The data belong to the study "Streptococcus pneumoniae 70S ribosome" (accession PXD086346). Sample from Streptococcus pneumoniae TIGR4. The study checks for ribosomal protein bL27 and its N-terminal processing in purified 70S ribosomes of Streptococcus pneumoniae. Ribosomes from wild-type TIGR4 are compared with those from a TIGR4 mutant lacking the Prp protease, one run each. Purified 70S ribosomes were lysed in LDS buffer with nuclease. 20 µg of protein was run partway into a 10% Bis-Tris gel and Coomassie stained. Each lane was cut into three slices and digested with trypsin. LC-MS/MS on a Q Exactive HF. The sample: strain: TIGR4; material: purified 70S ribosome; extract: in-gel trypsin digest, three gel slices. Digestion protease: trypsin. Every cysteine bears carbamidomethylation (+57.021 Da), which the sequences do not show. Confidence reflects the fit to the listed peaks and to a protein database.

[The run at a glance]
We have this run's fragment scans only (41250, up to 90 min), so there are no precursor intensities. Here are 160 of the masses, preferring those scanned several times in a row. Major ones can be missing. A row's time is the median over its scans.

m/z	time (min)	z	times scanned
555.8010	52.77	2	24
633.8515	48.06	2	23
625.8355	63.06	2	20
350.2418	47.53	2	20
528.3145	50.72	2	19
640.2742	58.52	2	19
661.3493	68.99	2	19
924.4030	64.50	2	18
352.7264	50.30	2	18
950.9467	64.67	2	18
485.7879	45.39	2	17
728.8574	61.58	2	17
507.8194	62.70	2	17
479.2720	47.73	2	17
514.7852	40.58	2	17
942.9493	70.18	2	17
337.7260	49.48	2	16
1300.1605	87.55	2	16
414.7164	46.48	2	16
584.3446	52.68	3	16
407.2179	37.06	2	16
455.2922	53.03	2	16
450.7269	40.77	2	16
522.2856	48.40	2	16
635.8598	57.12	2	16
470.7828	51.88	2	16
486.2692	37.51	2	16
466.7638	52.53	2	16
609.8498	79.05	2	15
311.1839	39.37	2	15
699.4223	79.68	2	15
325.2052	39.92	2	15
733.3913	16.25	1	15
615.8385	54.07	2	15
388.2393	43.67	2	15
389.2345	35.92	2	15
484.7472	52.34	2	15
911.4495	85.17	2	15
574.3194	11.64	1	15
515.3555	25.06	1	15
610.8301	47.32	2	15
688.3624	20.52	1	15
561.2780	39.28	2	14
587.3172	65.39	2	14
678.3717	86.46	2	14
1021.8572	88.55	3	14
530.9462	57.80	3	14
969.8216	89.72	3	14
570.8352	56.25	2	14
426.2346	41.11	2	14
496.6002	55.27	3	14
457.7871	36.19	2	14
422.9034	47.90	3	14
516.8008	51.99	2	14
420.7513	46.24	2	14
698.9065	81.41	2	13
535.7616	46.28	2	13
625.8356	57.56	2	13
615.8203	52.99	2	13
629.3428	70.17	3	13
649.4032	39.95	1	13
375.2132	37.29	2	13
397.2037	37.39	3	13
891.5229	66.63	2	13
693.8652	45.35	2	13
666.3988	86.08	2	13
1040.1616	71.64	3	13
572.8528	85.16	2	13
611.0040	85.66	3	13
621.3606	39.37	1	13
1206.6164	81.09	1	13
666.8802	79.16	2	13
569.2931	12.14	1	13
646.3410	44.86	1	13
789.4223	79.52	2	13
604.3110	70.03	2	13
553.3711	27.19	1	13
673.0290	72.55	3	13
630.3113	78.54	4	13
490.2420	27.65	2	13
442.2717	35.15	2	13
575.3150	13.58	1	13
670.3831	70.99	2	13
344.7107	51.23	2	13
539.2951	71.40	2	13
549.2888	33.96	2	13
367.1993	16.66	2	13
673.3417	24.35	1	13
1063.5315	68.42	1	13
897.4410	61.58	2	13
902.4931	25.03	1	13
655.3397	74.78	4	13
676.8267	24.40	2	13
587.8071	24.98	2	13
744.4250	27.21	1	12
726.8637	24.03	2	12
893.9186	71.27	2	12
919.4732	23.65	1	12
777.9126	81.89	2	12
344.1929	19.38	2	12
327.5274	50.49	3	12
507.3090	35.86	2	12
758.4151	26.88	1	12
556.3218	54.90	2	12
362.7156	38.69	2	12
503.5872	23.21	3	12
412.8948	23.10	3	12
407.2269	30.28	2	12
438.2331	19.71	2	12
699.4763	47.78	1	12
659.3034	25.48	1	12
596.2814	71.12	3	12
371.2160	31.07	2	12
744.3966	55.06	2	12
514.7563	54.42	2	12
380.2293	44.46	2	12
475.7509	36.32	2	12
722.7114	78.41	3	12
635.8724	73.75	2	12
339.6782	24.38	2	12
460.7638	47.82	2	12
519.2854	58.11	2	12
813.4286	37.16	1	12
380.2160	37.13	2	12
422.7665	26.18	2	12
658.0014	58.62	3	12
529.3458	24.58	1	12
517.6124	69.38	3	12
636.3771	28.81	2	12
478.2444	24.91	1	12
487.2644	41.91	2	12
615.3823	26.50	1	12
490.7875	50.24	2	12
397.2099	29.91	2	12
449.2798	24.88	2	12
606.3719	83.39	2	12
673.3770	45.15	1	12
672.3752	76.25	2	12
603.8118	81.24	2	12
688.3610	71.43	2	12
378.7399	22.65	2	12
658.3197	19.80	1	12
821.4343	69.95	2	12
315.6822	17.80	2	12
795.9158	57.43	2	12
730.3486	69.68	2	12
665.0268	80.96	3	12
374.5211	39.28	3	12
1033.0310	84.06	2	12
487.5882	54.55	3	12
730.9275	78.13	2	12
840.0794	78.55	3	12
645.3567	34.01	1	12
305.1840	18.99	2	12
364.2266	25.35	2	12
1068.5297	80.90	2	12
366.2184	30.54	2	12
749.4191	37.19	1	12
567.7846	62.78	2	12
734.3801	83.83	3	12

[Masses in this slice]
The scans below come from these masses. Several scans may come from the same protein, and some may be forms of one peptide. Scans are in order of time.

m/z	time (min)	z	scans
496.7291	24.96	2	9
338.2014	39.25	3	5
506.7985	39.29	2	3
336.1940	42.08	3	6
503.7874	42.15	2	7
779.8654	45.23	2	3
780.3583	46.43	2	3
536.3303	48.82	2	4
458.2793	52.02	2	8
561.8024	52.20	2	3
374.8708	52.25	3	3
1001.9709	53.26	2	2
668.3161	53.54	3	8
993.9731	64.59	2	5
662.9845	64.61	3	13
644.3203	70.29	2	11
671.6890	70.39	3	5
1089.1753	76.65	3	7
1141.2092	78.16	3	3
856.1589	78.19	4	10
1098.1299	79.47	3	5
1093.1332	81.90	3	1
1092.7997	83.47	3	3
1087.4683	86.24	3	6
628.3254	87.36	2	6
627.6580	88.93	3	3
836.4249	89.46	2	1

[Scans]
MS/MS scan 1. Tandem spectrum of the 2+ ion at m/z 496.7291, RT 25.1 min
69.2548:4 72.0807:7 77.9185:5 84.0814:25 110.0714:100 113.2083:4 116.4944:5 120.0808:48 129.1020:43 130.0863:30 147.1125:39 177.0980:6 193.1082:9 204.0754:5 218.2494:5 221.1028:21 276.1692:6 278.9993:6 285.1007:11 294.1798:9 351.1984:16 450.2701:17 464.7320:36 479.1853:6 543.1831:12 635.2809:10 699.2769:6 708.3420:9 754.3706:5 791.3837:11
Potential peptides: {"HM[+15.9949]EEVGFK": 0.99}
Source protein: Glutamine synthetase (glnA, A0A0H2UNQ5)
Fragment ions: imm V at 72.08; imm K-NH3 at 84.08; imm H at 110.07; imm F at 120.08; y1-H2O at 129.10; y1-NH3 at 130.09; y1 at 147.11; b2-CH4SO at 221.10; y2-H2O at 276.17; b2 at 285.10; y2 at 294.18; y3 at 351.20; y4 at 450.27; p-CH4SO²⁺ at 464.73; b4-CH4SO at 479.19; b4 at 543.18; b6-CH4SO at 635.28; b6 at 699.28

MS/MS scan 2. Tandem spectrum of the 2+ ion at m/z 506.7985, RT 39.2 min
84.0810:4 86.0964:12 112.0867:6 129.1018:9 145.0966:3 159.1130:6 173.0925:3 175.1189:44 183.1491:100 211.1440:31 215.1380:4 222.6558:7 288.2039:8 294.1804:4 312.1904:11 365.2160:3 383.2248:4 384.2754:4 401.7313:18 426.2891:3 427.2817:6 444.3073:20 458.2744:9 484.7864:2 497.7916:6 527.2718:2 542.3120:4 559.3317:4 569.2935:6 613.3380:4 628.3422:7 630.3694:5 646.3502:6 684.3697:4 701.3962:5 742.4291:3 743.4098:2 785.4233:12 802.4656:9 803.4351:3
Potential peptides: {"PITAADIRR": 0.99}
Source protein: Glutamine synthetase (glnA, A0A0H2UNQ5)
Fragment ions: imm L/I at 86.10; imm R-NH3 at 112.09; internal TA-CO at 145.10; internal TA at 173.09; y1 at 175.12; a2 at 183.15; b2 at 211.14; internal IT at 215.14; b3-H2O at 294.18; b3 at 312.19; b4-H2O at 365.22; b4 at 383.22; y7²⁺ at 401.73; y3-NH3 at 427.28; y3 at 444.31; y8²⁺ at 458.27; p-H2O²⁺ at 497.79; y4-NH3 at 542.31; y4 at 559.33; b6 at 569.29; y5-NH3 at 613.34; y5 at 630.37; y6-NH3 at 684.37; y6 at 701.40; y7-NH3 at 785.42; y7 at 802.47

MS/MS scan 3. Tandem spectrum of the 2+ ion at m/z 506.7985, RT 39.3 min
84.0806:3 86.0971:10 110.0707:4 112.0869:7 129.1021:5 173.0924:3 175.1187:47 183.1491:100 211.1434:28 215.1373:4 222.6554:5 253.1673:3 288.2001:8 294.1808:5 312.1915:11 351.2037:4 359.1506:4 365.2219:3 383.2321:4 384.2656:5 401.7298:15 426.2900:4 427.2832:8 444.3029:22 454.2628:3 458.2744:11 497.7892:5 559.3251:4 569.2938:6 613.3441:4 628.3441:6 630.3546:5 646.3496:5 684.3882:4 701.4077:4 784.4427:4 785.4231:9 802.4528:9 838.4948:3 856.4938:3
The same precursor as scan 2 and at about the same time. Shared peaks include that scan's b6, y1, y3, y4, y6, y7, y7²⁺ and y8²⁺.
Potential peptides: {"PITAADIRR": 0.99}
Source protein: Glutamine synthetase (glnA, A0A0H2UNQ5)
Fragment ions: imm L/I at 86.10; imm R-NH3 at 112.09; internal TA at 173.09; y1 at 175.12; a2 at 183.15; b2 at 211.14; internal IT at 215.14; b3-H2O at 294.18; b3 at 312.19; y6²⁺ at 351.20; b4-H2O at 365.22; b4 at 383.23; y7²⁺ at 401.73; y3-H2O at 426.29; y3-NH3 at 427.28; y3 at 444.30; b5 at 454.26; y8²⁺ at 458.27; p-H2O²⁺ at 497.79; y4 at 559.33; b6 at 569.29; y5-NH3 at 613.34; y6-NH3 at 684.39; y6 at 701.41; y7-H2O at 784.44; y7-NH3 at 785.42; y7 at 802.45; b8 at 838.49

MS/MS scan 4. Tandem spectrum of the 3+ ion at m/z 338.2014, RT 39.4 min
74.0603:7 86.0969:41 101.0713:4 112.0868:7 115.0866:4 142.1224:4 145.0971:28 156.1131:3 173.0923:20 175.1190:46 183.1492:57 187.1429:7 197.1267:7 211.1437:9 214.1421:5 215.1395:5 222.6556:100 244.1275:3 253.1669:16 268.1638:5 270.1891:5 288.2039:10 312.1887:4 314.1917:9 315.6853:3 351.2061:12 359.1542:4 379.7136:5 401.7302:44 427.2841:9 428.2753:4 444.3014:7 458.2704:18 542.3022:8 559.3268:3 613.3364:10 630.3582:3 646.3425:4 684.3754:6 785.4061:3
Same neutral mass as scan 2, in a different charge state and at about the same time. The peaks in common include that scan's b2, b3, y1, y3, y4, y5, y7²⁺ and y8²⁺.
Potential peptides: {"PITAADIRR": 0.99}
Source protein: Glutamine synthetase (glnA, A0A0H2UNQ5)
Fragment ions: imm T at 74.06; imm L/I at 86.10; imm R-NH3 at 112.09; internal TA-CO at 145.10; internal TA at 173.09; y1 at 175.12; a2 at 183.15; internal IT-CO at 187.14; internal IT-H2O at 197.13; b2 at 211.14; y3-NH3²⁺ at 214.14; internal IT at 215.14; y3²⁺ at 222.66; internal TAA at 244.13; internal IR at 270.19; b3 at 312.19; y2-NH3 at 314.19; y5²⁺ at 315.69; y6²⁺ at 351.21; internal TAAD at 359.15; y7²⁺ at 401.73; y3-NH3 at 427.28; y3 at 444.30; y8²⁺ at 458.27; y4-NH3 at 542.30; y4 at 559.33; y5-NH3 at 613.34; y5 at 630.36; y6-NH3 at 684.38

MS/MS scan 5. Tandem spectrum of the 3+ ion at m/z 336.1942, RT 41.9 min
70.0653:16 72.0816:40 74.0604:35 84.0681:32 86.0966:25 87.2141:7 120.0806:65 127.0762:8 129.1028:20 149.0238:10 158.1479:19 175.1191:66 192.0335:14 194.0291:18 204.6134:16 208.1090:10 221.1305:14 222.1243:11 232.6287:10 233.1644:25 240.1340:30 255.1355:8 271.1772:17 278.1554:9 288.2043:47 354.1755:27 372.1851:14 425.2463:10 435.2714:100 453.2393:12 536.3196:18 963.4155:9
Potential peptides: {"EKNVTFIR": 0.99}
Source protein: Glutamine synthetase (glnA, A0A0H2UNQ5)
Fragment ions: imm V at 72.08; imm T at 74.06; imm L/I at 86.10; imm F at 120.08; y1 at 175.12; b2-H2O at 240.13; y2-NH3 at 271.18; y2 at 288.20; b3-H2O at 354.18; b3 at 372.19; y3 at 435.27; y4 at 536.32

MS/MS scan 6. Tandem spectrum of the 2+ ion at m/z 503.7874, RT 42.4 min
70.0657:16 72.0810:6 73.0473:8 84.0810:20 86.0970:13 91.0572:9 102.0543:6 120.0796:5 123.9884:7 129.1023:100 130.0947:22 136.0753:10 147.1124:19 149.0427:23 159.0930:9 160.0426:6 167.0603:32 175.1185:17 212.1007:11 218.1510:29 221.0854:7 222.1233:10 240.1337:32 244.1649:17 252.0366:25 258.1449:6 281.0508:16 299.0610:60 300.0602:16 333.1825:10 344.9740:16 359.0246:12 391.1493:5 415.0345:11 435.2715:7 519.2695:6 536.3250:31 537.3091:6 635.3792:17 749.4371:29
The same neutral mass as scan 5, at another charge. The peaks in common include scan 5's y1, y3 and y4.
Potential peptides: {"EKNVTFIR": 0.99}
Source protein: Glutamine synthetase (glnA, A0A0H2UNQ5)
Fragment ions: imm V at 72.08; imm K-NH3 at 84.08; imm L/I at 86.10; a1 at 102.05; imm F at 120.08; y1 at 175.12; b2-H2O at 240.13; b2 at 258.14; y3 at 435.27; y4 at 536.33; y5 at 635.38; y6 at 749.44

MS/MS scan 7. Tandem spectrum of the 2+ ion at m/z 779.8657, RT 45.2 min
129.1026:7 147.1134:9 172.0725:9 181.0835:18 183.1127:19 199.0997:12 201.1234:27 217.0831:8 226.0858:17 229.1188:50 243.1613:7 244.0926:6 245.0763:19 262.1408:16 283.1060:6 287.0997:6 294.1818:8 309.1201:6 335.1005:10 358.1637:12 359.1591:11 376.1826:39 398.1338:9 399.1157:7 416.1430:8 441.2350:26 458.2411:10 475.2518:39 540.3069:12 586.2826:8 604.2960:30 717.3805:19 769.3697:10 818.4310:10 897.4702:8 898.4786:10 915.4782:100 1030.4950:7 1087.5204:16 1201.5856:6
Potential peptides: {"LDENGDPTLEVNDK": 0.99}
Source protein: Glutamine synthetase (glnA, A0A0H2UNQ5)
Fragment ions: y1-H2O at 129.10; y1 at 147.11; internal NG at 172.07; a2 at 201.12; internal DE-CO at 217.08; b2 at 229.12; internal EN at 244.09; internal DE at 245.08; y2 at 262.14; internal NGD at 287.10; b3 at 358.16; y3-NH3 at 359.16; y3 at 376.18; internal DENG at 416.14; internal PTLE at 441.24; y8²⁺ at 458.24; y4 at 475.25; internal PTLEV at 540.31; y5-H2O at 586.28; y5 at 604.30; y6 at 717.38; y7 at 818.43; y8-H2O at 897.47; y8 at 915.48; y9 at 1030.50; y10 at 1087.52; y11 at 1201.59

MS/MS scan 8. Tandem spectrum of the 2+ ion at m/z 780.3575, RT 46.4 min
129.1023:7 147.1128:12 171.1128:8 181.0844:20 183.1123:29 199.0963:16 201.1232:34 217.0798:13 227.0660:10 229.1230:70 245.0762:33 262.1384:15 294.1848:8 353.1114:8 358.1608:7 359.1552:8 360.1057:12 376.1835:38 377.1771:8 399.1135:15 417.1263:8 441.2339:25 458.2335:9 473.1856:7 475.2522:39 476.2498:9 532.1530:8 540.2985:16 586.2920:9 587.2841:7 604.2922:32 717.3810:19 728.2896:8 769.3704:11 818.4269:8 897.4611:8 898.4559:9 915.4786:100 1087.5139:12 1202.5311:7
Relative to scan 7, the neutral mass is about 0.98 Da heavier. Shared peaks include scan 7's y2, y3, y4, y5, y6, y7, y8 and y10.
Potential peptides: {"LDEN[+0.9840]GDPTLEVNDK": 0.99}
Source protein: Glutamine synthetase (glnA, A0A0H2UNQ5)
Fragment ions: y1-H2O at 129.10; y1 at 147.11; a2 at 201.12; internal DE-CO at 217.08; internal DE-H2O at 227.07; internal DE at 245.08; y2 at 262.14; b3 at 358.16; y3-NH3 at 359.16; internal DEN[+0.9840] at 360.11; y3 at 376.18; internal DEN[+0.9840]G at 417.13; internal PTLE at 441.23; b4 at 473.19; y4 at 475.25; internal PTLEV at 540.30; y5-H2O at 586.29; y5 at 604.29; y6 at 717.38; y7 at 818.43; y8-H2O at 897.46; y8-NH3 at 898.46; y8 at 915.48; y10 at 1087.51

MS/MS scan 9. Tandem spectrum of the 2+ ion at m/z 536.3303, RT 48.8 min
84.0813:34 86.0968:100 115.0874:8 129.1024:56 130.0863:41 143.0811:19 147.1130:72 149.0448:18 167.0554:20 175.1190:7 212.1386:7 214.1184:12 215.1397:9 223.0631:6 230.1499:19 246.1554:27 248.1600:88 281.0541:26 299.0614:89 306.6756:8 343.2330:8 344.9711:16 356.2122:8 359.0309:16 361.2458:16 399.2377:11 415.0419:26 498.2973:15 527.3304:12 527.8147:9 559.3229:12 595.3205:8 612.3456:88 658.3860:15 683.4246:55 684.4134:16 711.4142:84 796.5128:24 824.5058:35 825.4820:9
Potential peptides: {"REIVNVLTK": 0.99}
Source protein: Glutamine synthetase (glnA, A0A0H2UNQ5)
Fragment ions: imm K-NH3 at 84.08; imm L/I at 86.10; y1-H2O at 129.10; y1-NH3 at 130.09; y1 at 147.11; internal VN at 214.12; internal LT at 215.14; y2-H2O at 230.15; y2 at 248.16; b5²⁺ at 306.68; y3-H2O at 343.23; b6²⁺ at 356.21; y3 at 361.25; b3 at 399.24; b4 at 498.30; p-H2O²⁺ at 527.33; p-NH3²⁺ at 527.81; b5-NH3 at 595.32; b5 at 612.35; a6 at 683.42; b6 at 711.41; b7 at 824.51

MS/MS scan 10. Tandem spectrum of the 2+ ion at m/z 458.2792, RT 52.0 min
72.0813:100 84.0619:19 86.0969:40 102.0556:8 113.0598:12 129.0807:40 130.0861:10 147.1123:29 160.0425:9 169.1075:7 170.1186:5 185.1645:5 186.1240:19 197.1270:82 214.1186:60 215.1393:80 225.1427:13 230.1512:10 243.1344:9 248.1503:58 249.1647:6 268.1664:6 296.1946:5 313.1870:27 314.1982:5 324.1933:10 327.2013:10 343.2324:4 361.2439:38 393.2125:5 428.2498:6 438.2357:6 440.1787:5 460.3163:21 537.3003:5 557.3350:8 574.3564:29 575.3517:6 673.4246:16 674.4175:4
Compared with scan 9, this peptide measures about 156.10 Da lighter. The peaks in common include scan 9's y1 and y3. Shifted by that mass: scan 9's b3 to 243.13 (b2 here).
Potential peptides: {"EIVNVLTK": 0.98}
Source protein: Glutamine synthetase (glnA, A0A0H2UNQ5)
Fragment ions: imm V at 72.08; imm L/I at 86.10; a1 at 102.06; y1-NH3 at 130.09; y1 at 147.11; internal VN-CO at 186.12; internal VN at 214.12; a2 at 215.14; y2-H2O at 230.15; b2 at 243.13; internal VNV at 313.19; b3-H2O at 324.19; internal IVN at 327.20; y3-H2O at 343.23; y3 at 361.24; internal NVLT at 428.25; b4-H2O at 438.24; y4 at 460.32; b5-H2O at 537.30; y5-NH3 at 557.34; y5 at 574.36; y6 at 673.42

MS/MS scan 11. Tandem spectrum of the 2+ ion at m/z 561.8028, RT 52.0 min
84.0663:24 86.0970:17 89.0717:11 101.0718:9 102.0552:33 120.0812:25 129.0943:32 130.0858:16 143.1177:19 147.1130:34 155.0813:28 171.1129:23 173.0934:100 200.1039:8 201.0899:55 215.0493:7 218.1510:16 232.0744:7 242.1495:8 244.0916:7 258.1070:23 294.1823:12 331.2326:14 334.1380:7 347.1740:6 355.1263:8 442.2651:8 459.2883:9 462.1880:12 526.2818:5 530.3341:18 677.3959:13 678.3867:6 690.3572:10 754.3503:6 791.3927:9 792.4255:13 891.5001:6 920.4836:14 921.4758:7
Potential peptides: {"ACDKIQIFK": 0.98}
Source protein: Glutamine synthetase (glnA, A0A0H2UNQ5)
Fragment ions: imm L/I at 86.10; imm Q at 101.07; imm F at 120.08; y1-NH3 at 130.09; y1 at 147.11; b2 at 232.07; y2 at 294.18; y8²⁺ at 526.28
Looks chimeric with: AEGADFAQLAK, charge 2, m/z 560.79; its peaks: y2 at 218.15; b3 at 258.11; y3 at 331.23; y6 at 677.40; y7 at 792.43; y9 at 920.48

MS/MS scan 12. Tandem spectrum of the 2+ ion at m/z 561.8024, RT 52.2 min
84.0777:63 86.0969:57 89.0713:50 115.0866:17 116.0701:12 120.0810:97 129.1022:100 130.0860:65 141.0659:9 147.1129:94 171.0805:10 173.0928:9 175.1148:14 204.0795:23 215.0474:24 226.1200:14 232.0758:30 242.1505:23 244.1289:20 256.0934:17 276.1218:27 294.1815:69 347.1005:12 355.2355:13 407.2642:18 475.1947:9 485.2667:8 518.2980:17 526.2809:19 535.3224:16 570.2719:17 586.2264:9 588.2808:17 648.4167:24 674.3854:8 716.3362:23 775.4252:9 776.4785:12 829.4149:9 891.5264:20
Same precursor as scan 11 and at about the same time. Recurring here: scan 11's b2, y1, y2 and y8²⁺.
Potential peptides: {"ACDKIQIFK": 0.99}
Source protein: Glutamine synthetase (glnA, A0A0H2UNQ5)
Fragment ions: imm L/I at 86.10; imm F at 120.08; y1-H2O at 129.10; y1-NH3 at 130.09; y1 at 147.11; a2 at 204.08; b2 at 232.08; internal IQ at 242.15; internal DK at 244.13; y2 at 294.18; b3 at 347.10; internal IQI at 355.24; y3 at 407.26; b4 at 475.19; internal DKIQ at 485.27; y4-NH3 at 518.30; y8²⁺ at 526.28; y4 at 535.32; b5-H2O at 570.27; b5 at 588.28; y5 at 648.42; b6 at 716.34; b7 at 829.41; y7 at 891.53

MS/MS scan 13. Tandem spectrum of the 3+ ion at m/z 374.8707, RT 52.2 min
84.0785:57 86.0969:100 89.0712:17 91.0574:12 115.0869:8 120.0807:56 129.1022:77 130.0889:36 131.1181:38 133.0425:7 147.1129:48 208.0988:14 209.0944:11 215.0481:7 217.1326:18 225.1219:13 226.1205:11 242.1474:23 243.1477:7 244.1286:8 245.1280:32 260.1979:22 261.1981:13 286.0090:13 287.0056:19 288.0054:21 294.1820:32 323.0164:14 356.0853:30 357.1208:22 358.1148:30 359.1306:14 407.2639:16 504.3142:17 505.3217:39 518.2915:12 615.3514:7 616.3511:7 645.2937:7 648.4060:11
Same neutral mass as scan 12, at another charge and at about the same time. Shared peaks include scan 12's y1, y2, y3 and y5.
Potential peptides: {"ACDKIQIFK": 0.99}
Source protein: Glutamine synthetase (glnA, A0A0H2UNQ5)
Fragment ions: imm L/I at 86.10; imm F at 120.08; y1-H2O at 129.10; imm C(cam) at 133.04; y1 at 147.11; y2 at 294.18; y3 at 407.26; y4-NH3 at 518.29; y5 at 648.41

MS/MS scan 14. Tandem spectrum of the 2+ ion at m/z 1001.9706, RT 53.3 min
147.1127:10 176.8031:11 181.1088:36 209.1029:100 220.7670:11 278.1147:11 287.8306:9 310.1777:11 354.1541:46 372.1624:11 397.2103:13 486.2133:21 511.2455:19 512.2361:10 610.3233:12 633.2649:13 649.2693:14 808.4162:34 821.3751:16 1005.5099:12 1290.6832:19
Potential peptides: {"HAYNYTAIM[+15.9949]NPTVNSYK": 0.99}
Source protein: Glutamine synthetase (glnA, A0A0H2UNQ5)
Fragment ions: y1 at 147.11; a2 at 181.11; b2 at 209.10; internal YN at 278.11; y2 at 310.18; b3-H2O at 354.15; b3 at 372.16; y3 at 397.21; b4 at 486.21; y4 at 511.25; y5 at 610.32; b5 at 649.27; y7 at 808.42

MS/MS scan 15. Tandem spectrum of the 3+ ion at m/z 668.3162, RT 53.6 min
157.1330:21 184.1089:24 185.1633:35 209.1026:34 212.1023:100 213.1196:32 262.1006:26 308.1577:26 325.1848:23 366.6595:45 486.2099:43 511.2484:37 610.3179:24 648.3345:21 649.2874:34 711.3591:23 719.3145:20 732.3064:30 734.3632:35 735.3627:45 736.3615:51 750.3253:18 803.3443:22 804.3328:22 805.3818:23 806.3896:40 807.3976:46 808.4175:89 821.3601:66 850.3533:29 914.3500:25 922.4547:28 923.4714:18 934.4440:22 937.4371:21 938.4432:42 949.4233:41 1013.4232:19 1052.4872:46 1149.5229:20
The same neutral mass as scan 14, in a different charge state and at about the same time. Shared peaks include scan 14's b2, b4, y4, y5 and y7.
Potential peptides: {"HAYNYTAIM[+15.9949]NPTVNSYK": 0.99}
Source protein: Glutamine synthetase (glnA, A0A0H2UNQ5)
Fragment ions: internal NP-CO at 184.11; b2 at 209.10; internal NP at 212.10; b6-H2O²⁺ at 366.66; b4 at 486.21; y4 at 511.25; y5 at 610.32; y6 at 711.36; b6-H2O at 732.31; b6 at 750.33; b7-H2O at 803.34; b7-NH3 at 804.33; y14-H2O²⁺ at 807.40; y7 at 808.42; b7 at 821.36; y8 at 922.45; b8 at 934.44; y9-NH3 at 1052.49

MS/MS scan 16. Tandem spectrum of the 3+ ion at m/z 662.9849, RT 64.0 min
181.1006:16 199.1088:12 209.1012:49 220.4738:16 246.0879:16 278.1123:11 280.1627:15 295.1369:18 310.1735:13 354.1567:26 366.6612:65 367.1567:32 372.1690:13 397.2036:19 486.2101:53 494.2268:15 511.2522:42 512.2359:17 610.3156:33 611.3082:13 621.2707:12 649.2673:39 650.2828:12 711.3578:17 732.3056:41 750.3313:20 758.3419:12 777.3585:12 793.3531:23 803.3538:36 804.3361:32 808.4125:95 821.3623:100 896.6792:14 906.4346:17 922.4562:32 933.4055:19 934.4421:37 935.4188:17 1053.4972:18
Relative to scan 14, the neutral mass is about 15.99 Da lighter. Shared peaks include scan 14's b3, b4, b5, y2, y3, y4, y5 and y7.
Potential peptides: {"HAYNYTAIMNPTVNSYK": 0.99}
Source protein: Glutamine synthetase (glnA, A0A0H2UNQ5)
Fragment ions: y3²⁺ at 199.11; b2 at 209.10; internal MN at 246.09; internal YN at 278.11; y2 at 310.17; b3-H2O at 354.16; b6-H2O²⁺ at 366.66; b6-NH3²⁺ at 367.16; b3 at 372.17; y3 at 397.20; b4 at 486.21; y4-NH3 at 494.23; y4 at 511.25; y5 at 610.32; a5 at 621.27; b5 at 649.27; y6 at 711.36; b6-H2O at 732.31; b6 at 750.33; a7 at 793.35; b7-H2O at 803.35; b7-NH3 at 804.34; y7 at 808.41; b7 at 821.36; y8 at 922.46; b8 at 934.44; y9 at 1053.50

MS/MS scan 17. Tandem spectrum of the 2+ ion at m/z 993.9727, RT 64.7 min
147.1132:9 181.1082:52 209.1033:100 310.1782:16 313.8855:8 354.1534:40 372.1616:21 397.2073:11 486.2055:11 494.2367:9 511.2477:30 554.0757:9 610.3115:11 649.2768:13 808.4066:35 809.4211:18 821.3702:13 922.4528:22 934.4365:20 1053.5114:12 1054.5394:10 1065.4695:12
The same neutral mass as scan 16, at another charge. Recurring here: scan 16's b8, y2, y3, y4, y5, y7, y8 and y9.
Potential peptides: {"HAYNYTAIMNPTVNSYK": 0.99}
Source protein: Glutamine synthetase (glnA, A0A0H2UNQ5)
Fragment ions: y1 at 147.11; a2 at 181.11; b2 at 209.10; y2 at 310.18; b3-H2O at 354.15; b3 at 372.16; y3 at 397.21; b4 at 486.21; y4 at 511.25; y5 at 610.31; b5 at 649.28; y7 at 808.41; b7 at 821.37; y8 at 922.45; b8 at 934.44; y9 at 1053.51; b9 at 1065.47

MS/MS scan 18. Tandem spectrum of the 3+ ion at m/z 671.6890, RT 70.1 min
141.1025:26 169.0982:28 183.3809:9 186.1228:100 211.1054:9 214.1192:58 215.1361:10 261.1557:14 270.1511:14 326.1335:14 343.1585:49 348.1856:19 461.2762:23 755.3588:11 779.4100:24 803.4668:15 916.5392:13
Potential peptides: {"NVEIPATDEQLDKVLSNK": 0.90}
Source protein: Glutamine synthetase (glnA, A0A0H2UNQ5)
Fragment ions: internal PA-CO at 141.10; internal PA at 169.10; a2 at 186.12; b2 at 214.12; y2 at 261.16; b3-NH3 at 326.13; b3 at 343.16; y3 at 348.19; y4 at 461.28; y14²⁺ at 779.41; y7 at 803.47; y8 at 916.54

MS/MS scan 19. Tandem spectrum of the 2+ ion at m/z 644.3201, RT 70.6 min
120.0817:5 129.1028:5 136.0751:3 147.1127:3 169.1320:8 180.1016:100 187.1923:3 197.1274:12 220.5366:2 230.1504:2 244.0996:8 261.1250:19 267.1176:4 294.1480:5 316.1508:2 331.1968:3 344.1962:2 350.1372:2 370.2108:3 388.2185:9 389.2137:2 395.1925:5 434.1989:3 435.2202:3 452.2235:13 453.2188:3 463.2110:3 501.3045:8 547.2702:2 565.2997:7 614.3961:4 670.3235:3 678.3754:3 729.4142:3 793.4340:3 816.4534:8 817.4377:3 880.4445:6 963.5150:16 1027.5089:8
Potential peptides: {"LM[+15.9949]FSDILGTM[+15.9949]K": 0.99}
Source protein: Glutamine synthetase (glnA, A0A0H2UNQ5)
Fragment ions: imm F at 120.08; y1-H2O at 129.10; y1 at 147.11; b2-CH4SO at 197.13; y2-CH4SO at 230.15; b2 at 261.13; y2 at 294.15; internal SDI at 316.15; y3-CH4SO at 331.20; b3-CH4SO at 344.20; y4-CH4SO at 388.22; y3 at 395.19; y4-H2O at 434.20; y4 at 452.22; y5-CH4SO at 501.30; y5 at 565.30; y6 at 678.38; y7-CH4SO at 729.41; y8 at 880.44; y9-CH4SO at 963.52; y9 at 1027.51

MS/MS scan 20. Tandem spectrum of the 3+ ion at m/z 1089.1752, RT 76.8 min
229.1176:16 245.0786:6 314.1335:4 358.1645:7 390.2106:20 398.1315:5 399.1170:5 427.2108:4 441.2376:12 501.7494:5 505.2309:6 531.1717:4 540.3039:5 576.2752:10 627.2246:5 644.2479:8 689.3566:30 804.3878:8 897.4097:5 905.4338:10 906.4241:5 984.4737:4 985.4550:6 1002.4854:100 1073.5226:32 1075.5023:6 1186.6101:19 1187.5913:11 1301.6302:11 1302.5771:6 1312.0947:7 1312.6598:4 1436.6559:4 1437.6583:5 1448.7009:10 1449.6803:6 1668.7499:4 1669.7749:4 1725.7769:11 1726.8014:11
Potential peptides: {"LDENGDPTLEVNDKGGYFDLAPTDLADNTR": 0.99}
Source protein: Glutamine synthetase (glnA, A0A0H2UNQ5)
Fragment ions: b2 at 229.12; internal DE at 245.08; internal DPT at 314.13; b3 at 358.16; y3 at 390.21; internal PTLE at 441.24; y9²⁺ at 501.75; y4 at 505.23; internal PTLEV at 540.30; y5 at 576.28; b6-NH3 at 627.22; b6 at 644.25; y6 at 689.36; y7 at 804.39; y8 at 905.43; y9-H2O at 984.47; y9-NH3 at 985.46; y9 at 1002.49; y10 at 1073.52; y11 at 1186.61; y12 at 1301.63; y13 at 1448.70

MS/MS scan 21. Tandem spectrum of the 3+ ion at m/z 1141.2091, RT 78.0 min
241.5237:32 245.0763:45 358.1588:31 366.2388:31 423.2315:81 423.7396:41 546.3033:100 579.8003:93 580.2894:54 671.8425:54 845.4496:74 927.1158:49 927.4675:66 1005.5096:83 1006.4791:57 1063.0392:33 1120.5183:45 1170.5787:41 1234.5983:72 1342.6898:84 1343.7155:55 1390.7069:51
Compared with scan 20, this peptide measures about 156.10 Da heavier. Shared peaks include that scan's b3. Moved by the same mass, divided by the ion's charge: that scan's y3 to 546.30 (y4 here), y6 to 845.45 (y7 here), y9²⁺ to 579.80 (y10²⁺ here), y11 to 1342.69 (y12 here).
Potential peptides: {"LDENGDPTLEVNDKGGYFDLAPTDLADNTRR": 0.60}
Source protein: Glutamine synthetase (glnA, A0A0H2UNQ5), if the peptide is right
Fragment ions: internal DE at 245.08; b3 at 358.16; y7²⁺ at 423.23; y4 at 546.30; y10²⁺ at 579.80; y7 at 845.45; y18²⁺ at 1005.51; y19²⁺ at 1063.04; y12 at 1342.69

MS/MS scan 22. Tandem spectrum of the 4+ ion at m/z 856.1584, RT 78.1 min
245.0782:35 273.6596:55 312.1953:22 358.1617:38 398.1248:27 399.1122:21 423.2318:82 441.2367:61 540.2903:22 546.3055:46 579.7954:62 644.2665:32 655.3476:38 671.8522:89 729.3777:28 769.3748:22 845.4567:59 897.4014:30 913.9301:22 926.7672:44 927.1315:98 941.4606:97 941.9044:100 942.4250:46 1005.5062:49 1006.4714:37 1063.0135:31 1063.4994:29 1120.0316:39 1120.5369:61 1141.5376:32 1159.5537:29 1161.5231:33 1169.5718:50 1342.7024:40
Relative to scan 20, the neutral mass is about 156.10 Da heavier. Shared peaks include that scan's b3. Moved by the same mass, divided by the ion's charge: scan 20's y3 to 546.31 (y4 here), y6 to 845.46 (y7 here), y9²⁺ to 579.80 (y10²⁺ here), y11 to 1342.70 (y12 here).
Potential peptides: {"LDENGDPTLEVNDKGGYFDLAPTDLADNTRR": 0.90}
Source protein: Glutamine synthetase (glnA, A0A0H2UNQ5)
Fragment ions: internal DE at 245.08; y4²⁺ at 273.66; b3 at 358.16; y7²⁺ at 423.23; internal PTLE at 441.24; y4 at 546.31; y10²⁺ at 579.80; y12²⁺ at 671.85; y13²⁺ at 729.38; y7 at 845.46; y17²⁺ at 941.46; y18²⁺ at 1005.51; y19²⁺ at 1063.01; y20²⁺ at 1120.03; y20²⁺ iso1 at 1120.54; y10-NH3 at 1141.54; y21²⁺ at 1169.57; y12 at 1342.70

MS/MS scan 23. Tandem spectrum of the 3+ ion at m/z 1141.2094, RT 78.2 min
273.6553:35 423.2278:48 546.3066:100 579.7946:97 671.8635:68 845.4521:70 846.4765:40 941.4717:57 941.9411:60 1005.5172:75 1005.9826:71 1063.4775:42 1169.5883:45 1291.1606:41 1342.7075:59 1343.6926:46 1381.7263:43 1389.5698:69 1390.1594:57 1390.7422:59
Same neutral mass as scan 22, at another charge and at about the same time. Recurring here: scan 22's y7, y7²⁺, y10²⁺, y12, y12²⁺, y17²⁺, y18²⁺ and y21²⁺.
Potential peptides: {"LDENGDPTLEVNDKGGYFDLAPTDLADNTRR": 0.60}
Source protein: Glutamine synthetase (glnA, A0A0H2UNQ5), if the peptide is right
Fragment ions: y4²⁺ at 273.66; y7²⁺ at 423.23; y4 at 546.31; y10²⁺ at 579.79; y12²⁺ at 671.86; y7 at 845.45; y17²⁺ at 941.47; y18²⁺ at 1005.52; y21²⁺ at 1169.59; y12 at 1342.71

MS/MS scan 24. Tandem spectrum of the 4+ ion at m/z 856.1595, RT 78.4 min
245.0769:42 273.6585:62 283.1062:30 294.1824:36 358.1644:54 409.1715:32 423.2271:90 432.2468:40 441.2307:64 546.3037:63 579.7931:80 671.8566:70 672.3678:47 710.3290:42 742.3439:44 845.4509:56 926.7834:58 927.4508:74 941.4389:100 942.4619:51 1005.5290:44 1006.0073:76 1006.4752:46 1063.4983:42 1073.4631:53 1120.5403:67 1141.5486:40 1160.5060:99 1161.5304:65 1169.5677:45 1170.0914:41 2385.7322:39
The same precursor as scan 22 and at about the same time. Shared peaks include scan 22's y4, y4²⁺, y7, y7²⁺, y10²⁺, y12²⁺, y17²⁺ and y21²⁺.
Potential peptides: {"LDENGDPTLEVNDKGGYFDLAPTDLADNTRR": 0.60}
Source protein: Glutamine synthetase (glnA, A0A0H2UNQ5), if the peptide is right
Fragment ions: y4²⁺ at 273.66; b3 at 358.16; y7²⁺ at 423.23; internal PTLE at 441.23; y4 at 546.30; y10²⁺ at 579.79; y12²⁺ at 671.86; y7 at 845.45; y25³⁺ at 926.78; y17²⁺ at 941.44; y8-H2O at 942.46; y10-NH3 at 1141.55; y21²⁺ at 1169.57

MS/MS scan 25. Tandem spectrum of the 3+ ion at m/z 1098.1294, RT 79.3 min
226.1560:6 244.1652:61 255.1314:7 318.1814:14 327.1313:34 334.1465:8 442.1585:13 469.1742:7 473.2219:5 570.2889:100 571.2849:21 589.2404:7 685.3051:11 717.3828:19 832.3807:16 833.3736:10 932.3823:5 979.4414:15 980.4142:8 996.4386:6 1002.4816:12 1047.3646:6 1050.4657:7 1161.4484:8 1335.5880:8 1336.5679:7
Potential peptides: {"FGIAGSGM[+15.9949]HCNM[+15.9949]SLFDAEGNNAFFDPNDPK": 0.60}
Source protein: Glutamine synthetase (glnA, A0A0H2UNQ5), if the peptide is right
Fragment ions: y2-H2O at 226.16; y2 at 244.17; b3 at 318.18; internal DPN at 327.13; internal DPND at 442.16; y5 at 570.29; y6 at 685.31; y7 at 832.38; y8 at 979.44; y12 at 1335.59

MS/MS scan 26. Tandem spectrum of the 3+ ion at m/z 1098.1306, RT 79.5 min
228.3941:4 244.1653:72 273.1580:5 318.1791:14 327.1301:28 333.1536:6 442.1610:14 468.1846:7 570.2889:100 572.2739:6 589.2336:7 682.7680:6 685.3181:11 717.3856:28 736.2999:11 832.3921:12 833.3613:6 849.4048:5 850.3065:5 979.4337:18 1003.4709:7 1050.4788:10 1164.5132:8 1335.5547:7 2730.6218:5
Potential peptides: {"FGIAGSGM[+15.9949]HCNM[+15.9949]SLFDAEGNNAFFDPNDPK": 0.90}
Source protein: Glutamine synthetase (glnA, A0A0H2UNQ5)
Fragment ions: y2 at 244.17; b3 at 318.18; internal DPN at 327.13; internal NAF at 333.15; y5 at 570.29; b7-H2O at 572.27; b13-H2O²⁺ at 682.77; y6 at 685.32; y7 at 832.39; y8 at 979.43; y9 at 1050.48; y10 at 1164.51

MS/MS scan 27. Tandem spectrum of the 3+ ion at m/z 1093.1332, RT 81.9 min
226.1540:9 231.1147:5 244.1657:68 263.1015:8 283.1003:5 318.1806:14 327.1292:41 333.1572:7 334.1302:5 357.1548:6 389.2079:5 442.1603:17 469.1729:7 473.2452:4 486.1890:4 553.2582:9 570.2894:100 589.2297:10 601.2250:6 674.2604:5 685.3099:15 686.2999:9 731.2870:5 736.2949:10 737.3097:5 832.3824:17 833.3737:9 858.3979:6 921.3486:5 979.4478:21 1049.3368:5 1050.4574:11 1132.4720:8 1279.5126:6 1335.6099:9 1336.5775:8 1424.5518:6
Potential peptides: {"FGIAGSGMHCNM[+15.9949]SLFDAEGNNAFFDPNDPK as its M+1 isotope": 0.80, "FGIAGSGM[+15.9949]HCNMSLFDAEGNNAFFDPNDPK as its M+1 isotope": 0.05}
Too few site-determining ions to place the modification firmly.
Source protein: Glutamine synthetase (glnA, A0A0H2UNQ5)
Fragment ions (first sequence): y2-H2O at 226.15; y2 at 244.17; internal FD at 263.10; b3 at 318.18; internal DPN at 327.13; internal NAF at 333.16; internal GNNA at 357.15; internal DPND at 442.16; y5-NH3 at 553.26; y5 at 570.29; y6 at 685.31; y7 at 832.38; b9 at 858.40; y8 at 979.45; b11 at 1132.47; b12 at 1279.51; y12 at 1335.61

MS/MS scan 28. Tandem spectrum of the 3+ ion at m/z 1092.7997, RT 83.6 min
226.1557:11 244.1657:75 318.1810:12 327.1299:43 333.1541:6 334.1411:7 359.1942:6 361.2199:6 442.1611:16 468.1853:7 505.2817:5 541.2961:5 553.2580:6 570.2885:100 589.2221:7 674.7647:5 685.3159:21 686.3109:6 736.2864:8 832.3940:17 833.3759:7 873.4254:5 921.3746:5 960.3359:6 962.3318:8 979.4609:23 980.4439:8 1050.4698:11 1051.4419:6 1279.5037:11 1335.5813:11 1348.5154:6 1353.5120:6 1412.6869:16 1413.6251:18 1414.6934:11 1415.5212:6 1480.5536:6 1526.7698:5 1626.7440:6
Potential peptides: {"FGIAGSGM[+15.9949]HCNMSLFDAEGNNAFFDPNDPK": 0.50, "FGIAGSGMHCNM[+15.9949]SLFDAEGNNAFFDPNDPK": 0.40}
Too few site-determining ions to place the modification firmly.
Source protein: Glutamine synthetase (glnA, A0A0H2UNQ5)
Fragment ions (first sequence): y2-H2O at 226.16; y2 at 244.17; b3 at 318.18; internal DPN at 327.13; internal NAF at 333.15; internal FDA at 334.14; y3 at 359.19; y5-NH3 at 553.26; y5 at 570.29; b13-H2O²⁺ at 674.76; y6 at 685.32; y7 at 832.39; y8 at 979.46; b12 at 1279.50; y12 at 1335.58; b13-H2O at 1348.52

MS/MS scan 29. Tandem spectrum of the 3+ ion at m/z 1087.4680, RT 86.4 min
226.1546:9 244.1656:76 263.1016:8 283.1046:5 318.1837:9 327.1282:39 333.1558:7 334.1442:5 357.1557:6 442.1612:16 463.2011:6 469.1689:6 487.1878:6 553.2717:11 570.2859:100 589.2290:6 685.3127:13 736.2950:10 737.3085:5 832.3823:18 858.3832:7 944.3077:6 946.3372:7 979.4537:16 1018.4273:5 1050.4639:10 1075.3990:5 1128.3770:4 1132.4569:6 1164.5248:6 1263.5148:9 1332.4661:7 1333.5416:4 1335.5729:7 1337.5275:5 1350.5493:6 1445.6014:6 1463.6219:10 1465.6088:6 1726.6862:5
Compared with scan 26, the neutral mass is about 31.99 Da lighter. Shared peaks include scan 26's b3, y2, y5, y6, y7, y8 and y10.
Potential peptides: {"FGIAGSGMHCNMSLFDAEGNNAFFDPNDPK": 0.90}
Source protein: Glutamine synthetase (glnA, A0A0H2UNQ5)
Fragment ions: y2-H2O at 226.15; y2 at 244.17; internal FD at 263.10; b3 at 318.18; internal DPN at 327.13; internal NAF at 333.16; y5-NH3 at 553.27; y5 at 570.29; y6 at 685.31; y7 at 832.38; b9 at 858.38; y8 at 979.45; b10 at 1018.43; b11 at 1132.46; y10 at 1164.52; b12 at 1263.51; y12 at 1335.57; b25-NH3²⁺ at 1337.53; b13 at 1350.55; b14-H2O at 1445.60; b14 at 1463.62

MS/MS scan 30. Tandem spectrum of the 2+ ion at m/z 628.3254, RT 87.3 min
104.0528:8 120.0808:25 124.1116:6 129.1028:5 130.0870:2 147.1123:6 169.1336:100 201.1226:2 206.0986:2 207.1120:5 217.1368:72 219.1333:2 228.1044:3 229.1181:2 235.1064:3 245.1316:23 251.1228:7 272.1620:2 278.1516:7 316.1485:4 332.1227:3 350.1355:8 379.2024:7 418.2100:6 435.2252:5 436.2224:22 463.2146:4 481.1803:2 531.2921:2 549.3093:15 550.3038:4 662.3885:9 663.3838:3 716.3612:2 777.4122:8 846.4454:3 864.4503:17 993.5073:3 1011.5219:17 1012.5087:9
Potential peptides: {"LMFSDILGTMK": 0.99}
Source protein: Glutamine synthetase (glnA, A0A0H2UNQ5)
Fragment ions: imm M at 104.05; imm F at 120.08; y1-H2O at 129.10; y1-NH3 at 130.09; y1 at 147.11; internal DI-CO at 201.12; internal FS-CO at 207.11; a2 at 217.14; internal DI at 229.12; internal FS at 235.11; b2 at 245.13; internal LGT at 272.16; y2 at 278.15; internal SDI at 316.15; internal FSD-H2O at 332.12; internal FSD at 350.14; y3 at 379.20; y4-H2O at 418.21; y4 at 436.22; y5-H2O at 531.29; y5 at 549.31; y6 at 662.39; y7 at 777.41; y8-H2O at 846.45; y8 at 864.45; y9-H2O at 993.51; y9 at 1011.52

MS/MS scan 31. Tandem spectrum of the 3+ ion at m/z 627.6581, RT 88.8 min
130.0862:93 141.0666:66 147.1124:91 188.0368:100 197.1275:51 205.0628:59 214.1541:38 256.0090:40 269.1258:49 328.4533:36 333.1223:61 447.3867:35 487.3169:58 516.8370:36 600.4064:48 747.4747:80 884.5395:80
Potential peptides: {"GM[+15.9949]QLSETAYHFLGGLIK": 0.90}
Source protein: Glutamine synthetase (glnA, A0A0H2UNQ5)
Fragment ions: y1-NH3 at 130.09; b2-CH4SO at 141.07; y1 at 147.11; b2 at 205.06; b3-CH4SO at 269.13; b3 at 333.12; y6 at 600.41; y7 at 747.47; y8 at 884.54

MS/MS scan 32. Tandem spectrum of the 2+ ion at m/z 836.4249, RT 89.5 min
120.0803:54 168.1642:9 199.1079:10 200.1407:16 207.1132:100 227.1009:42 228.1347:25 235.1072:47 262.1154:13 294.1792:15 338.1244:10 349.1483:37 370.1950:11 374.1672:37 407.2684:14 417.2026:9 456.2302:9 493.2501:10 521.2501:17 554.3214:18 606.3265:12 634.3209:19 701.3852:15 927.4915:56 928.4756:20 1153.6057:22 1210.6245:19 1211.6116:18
Potential peptides: {"SFNLGPEPEFFLFK": 0.99}
Source protein: Glutamine synthetase (glnA, A0A0H2UNQ5)
Fragment ions: imm F at 120.08; internal PE-CO at 199.11; internal NL-CO at 200.14; a2 at 207.11; internal PE at 227.10; internal NL at 228.13; b2 at 235.11; y2 at 294.18; b3 at 349.15; internal PEF at 374.17; y3 at 407.27; internal PEFFL at 634.32; y7 at 927.49; y9 at 1153.61; y10 at 1210.62

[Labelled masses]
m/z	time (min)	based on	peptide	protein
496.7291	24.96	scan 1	HM[+15.9949]EEVGFK	glnA
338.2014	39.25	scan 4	PITAADIRR	glnA
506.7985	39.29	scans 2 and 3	PITAADIRR	glnA
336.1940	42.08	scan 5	EKNVTFIR	glnA
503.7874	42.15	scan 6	EKNVTFIR	glnA
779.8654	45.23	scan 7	LDENGDPTLEVNDK	glnA
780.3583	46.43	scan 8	LDEN[+0.9840]GDPTLEVNDK	glnA
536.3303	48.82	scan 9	REIVNVLTK	glnA
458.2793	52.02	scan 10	EIVNVLTK	glnA
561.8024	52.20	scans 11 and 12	ACDKIQIFK	glnA
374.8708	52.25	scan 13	ACDKIQIFK	glnA
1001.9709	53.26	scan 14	HAYNYTAIM[+15.9949]NPTVNSYK	glnA
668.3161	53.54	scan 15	HAYNYTAIM[+15.9949]NPTVNSYK	glnA
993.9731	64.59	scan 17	HAYNYTAIMNPTVNSYK	glnA
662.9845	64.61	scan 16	HAYNYTAIMNPTVNSYK	glnA
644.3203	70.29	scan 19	LM[+15.9949]FSDILGTM[+15.9949]K	glnA
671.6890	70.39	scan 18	NVEIPATDEQLDKVLSNK	glnA
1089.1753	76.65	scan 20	LDENGDPTLEVNDKGGYFDLAPTDLADNTR	glnA
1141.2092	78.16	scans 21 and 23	LDENGDPTLEVNDKGGYFDLAPTDLADNTRR (uncertain)	glnA, if the peptide is right
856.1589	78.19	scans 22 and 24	LDENGDPTLEVNDKGGYFDLAPTDLADNTRR	glnA
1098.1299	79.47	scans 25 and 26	FGIAGSGM[+15.9949]HCNM[+15.9949]SLFDAEGNNAFFDPNDPK	glnA
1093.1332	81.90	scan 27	FGIAGSGMHCNM[+15.9949]SLFDAEGNNAFFDPNDPK as its M+1 isotope (site uncertain)	glnA
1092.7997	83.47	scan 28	FGIAGSGM[+15.9949]HCNMSLFDAEGNNAFFDPNDPK (site uncertain)	glnA
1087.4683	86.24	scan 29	FGIAGSGMHCNMSLFDAEGNNAFFDPNDPK	glnA
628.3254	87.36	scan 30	LMFSDILGTMK	glnA
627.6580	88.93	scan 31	GM[+15.9949]QLSETAYHFLGGLIK	glnA
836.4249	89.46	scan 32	SFNLGPEPEFFLFK	glnA

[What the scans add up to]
- Scans 1, 2, 3, 4, 5, 6, 7, 8, 9, 10, 11, 12, 13, 14, 15, 16, 17, 18, 19, 20, 22, 26, 27, 28, 29, 30, 31 and 32: 15 peptides of Glutamine synthetase (glnA, A0A0H2UNQ5). These scans cover residues 2-10, 14-50, 119-179, 208-216 and 238-301 of its 448 residues. Scans 21, 23, 24 and 25 may belong here too.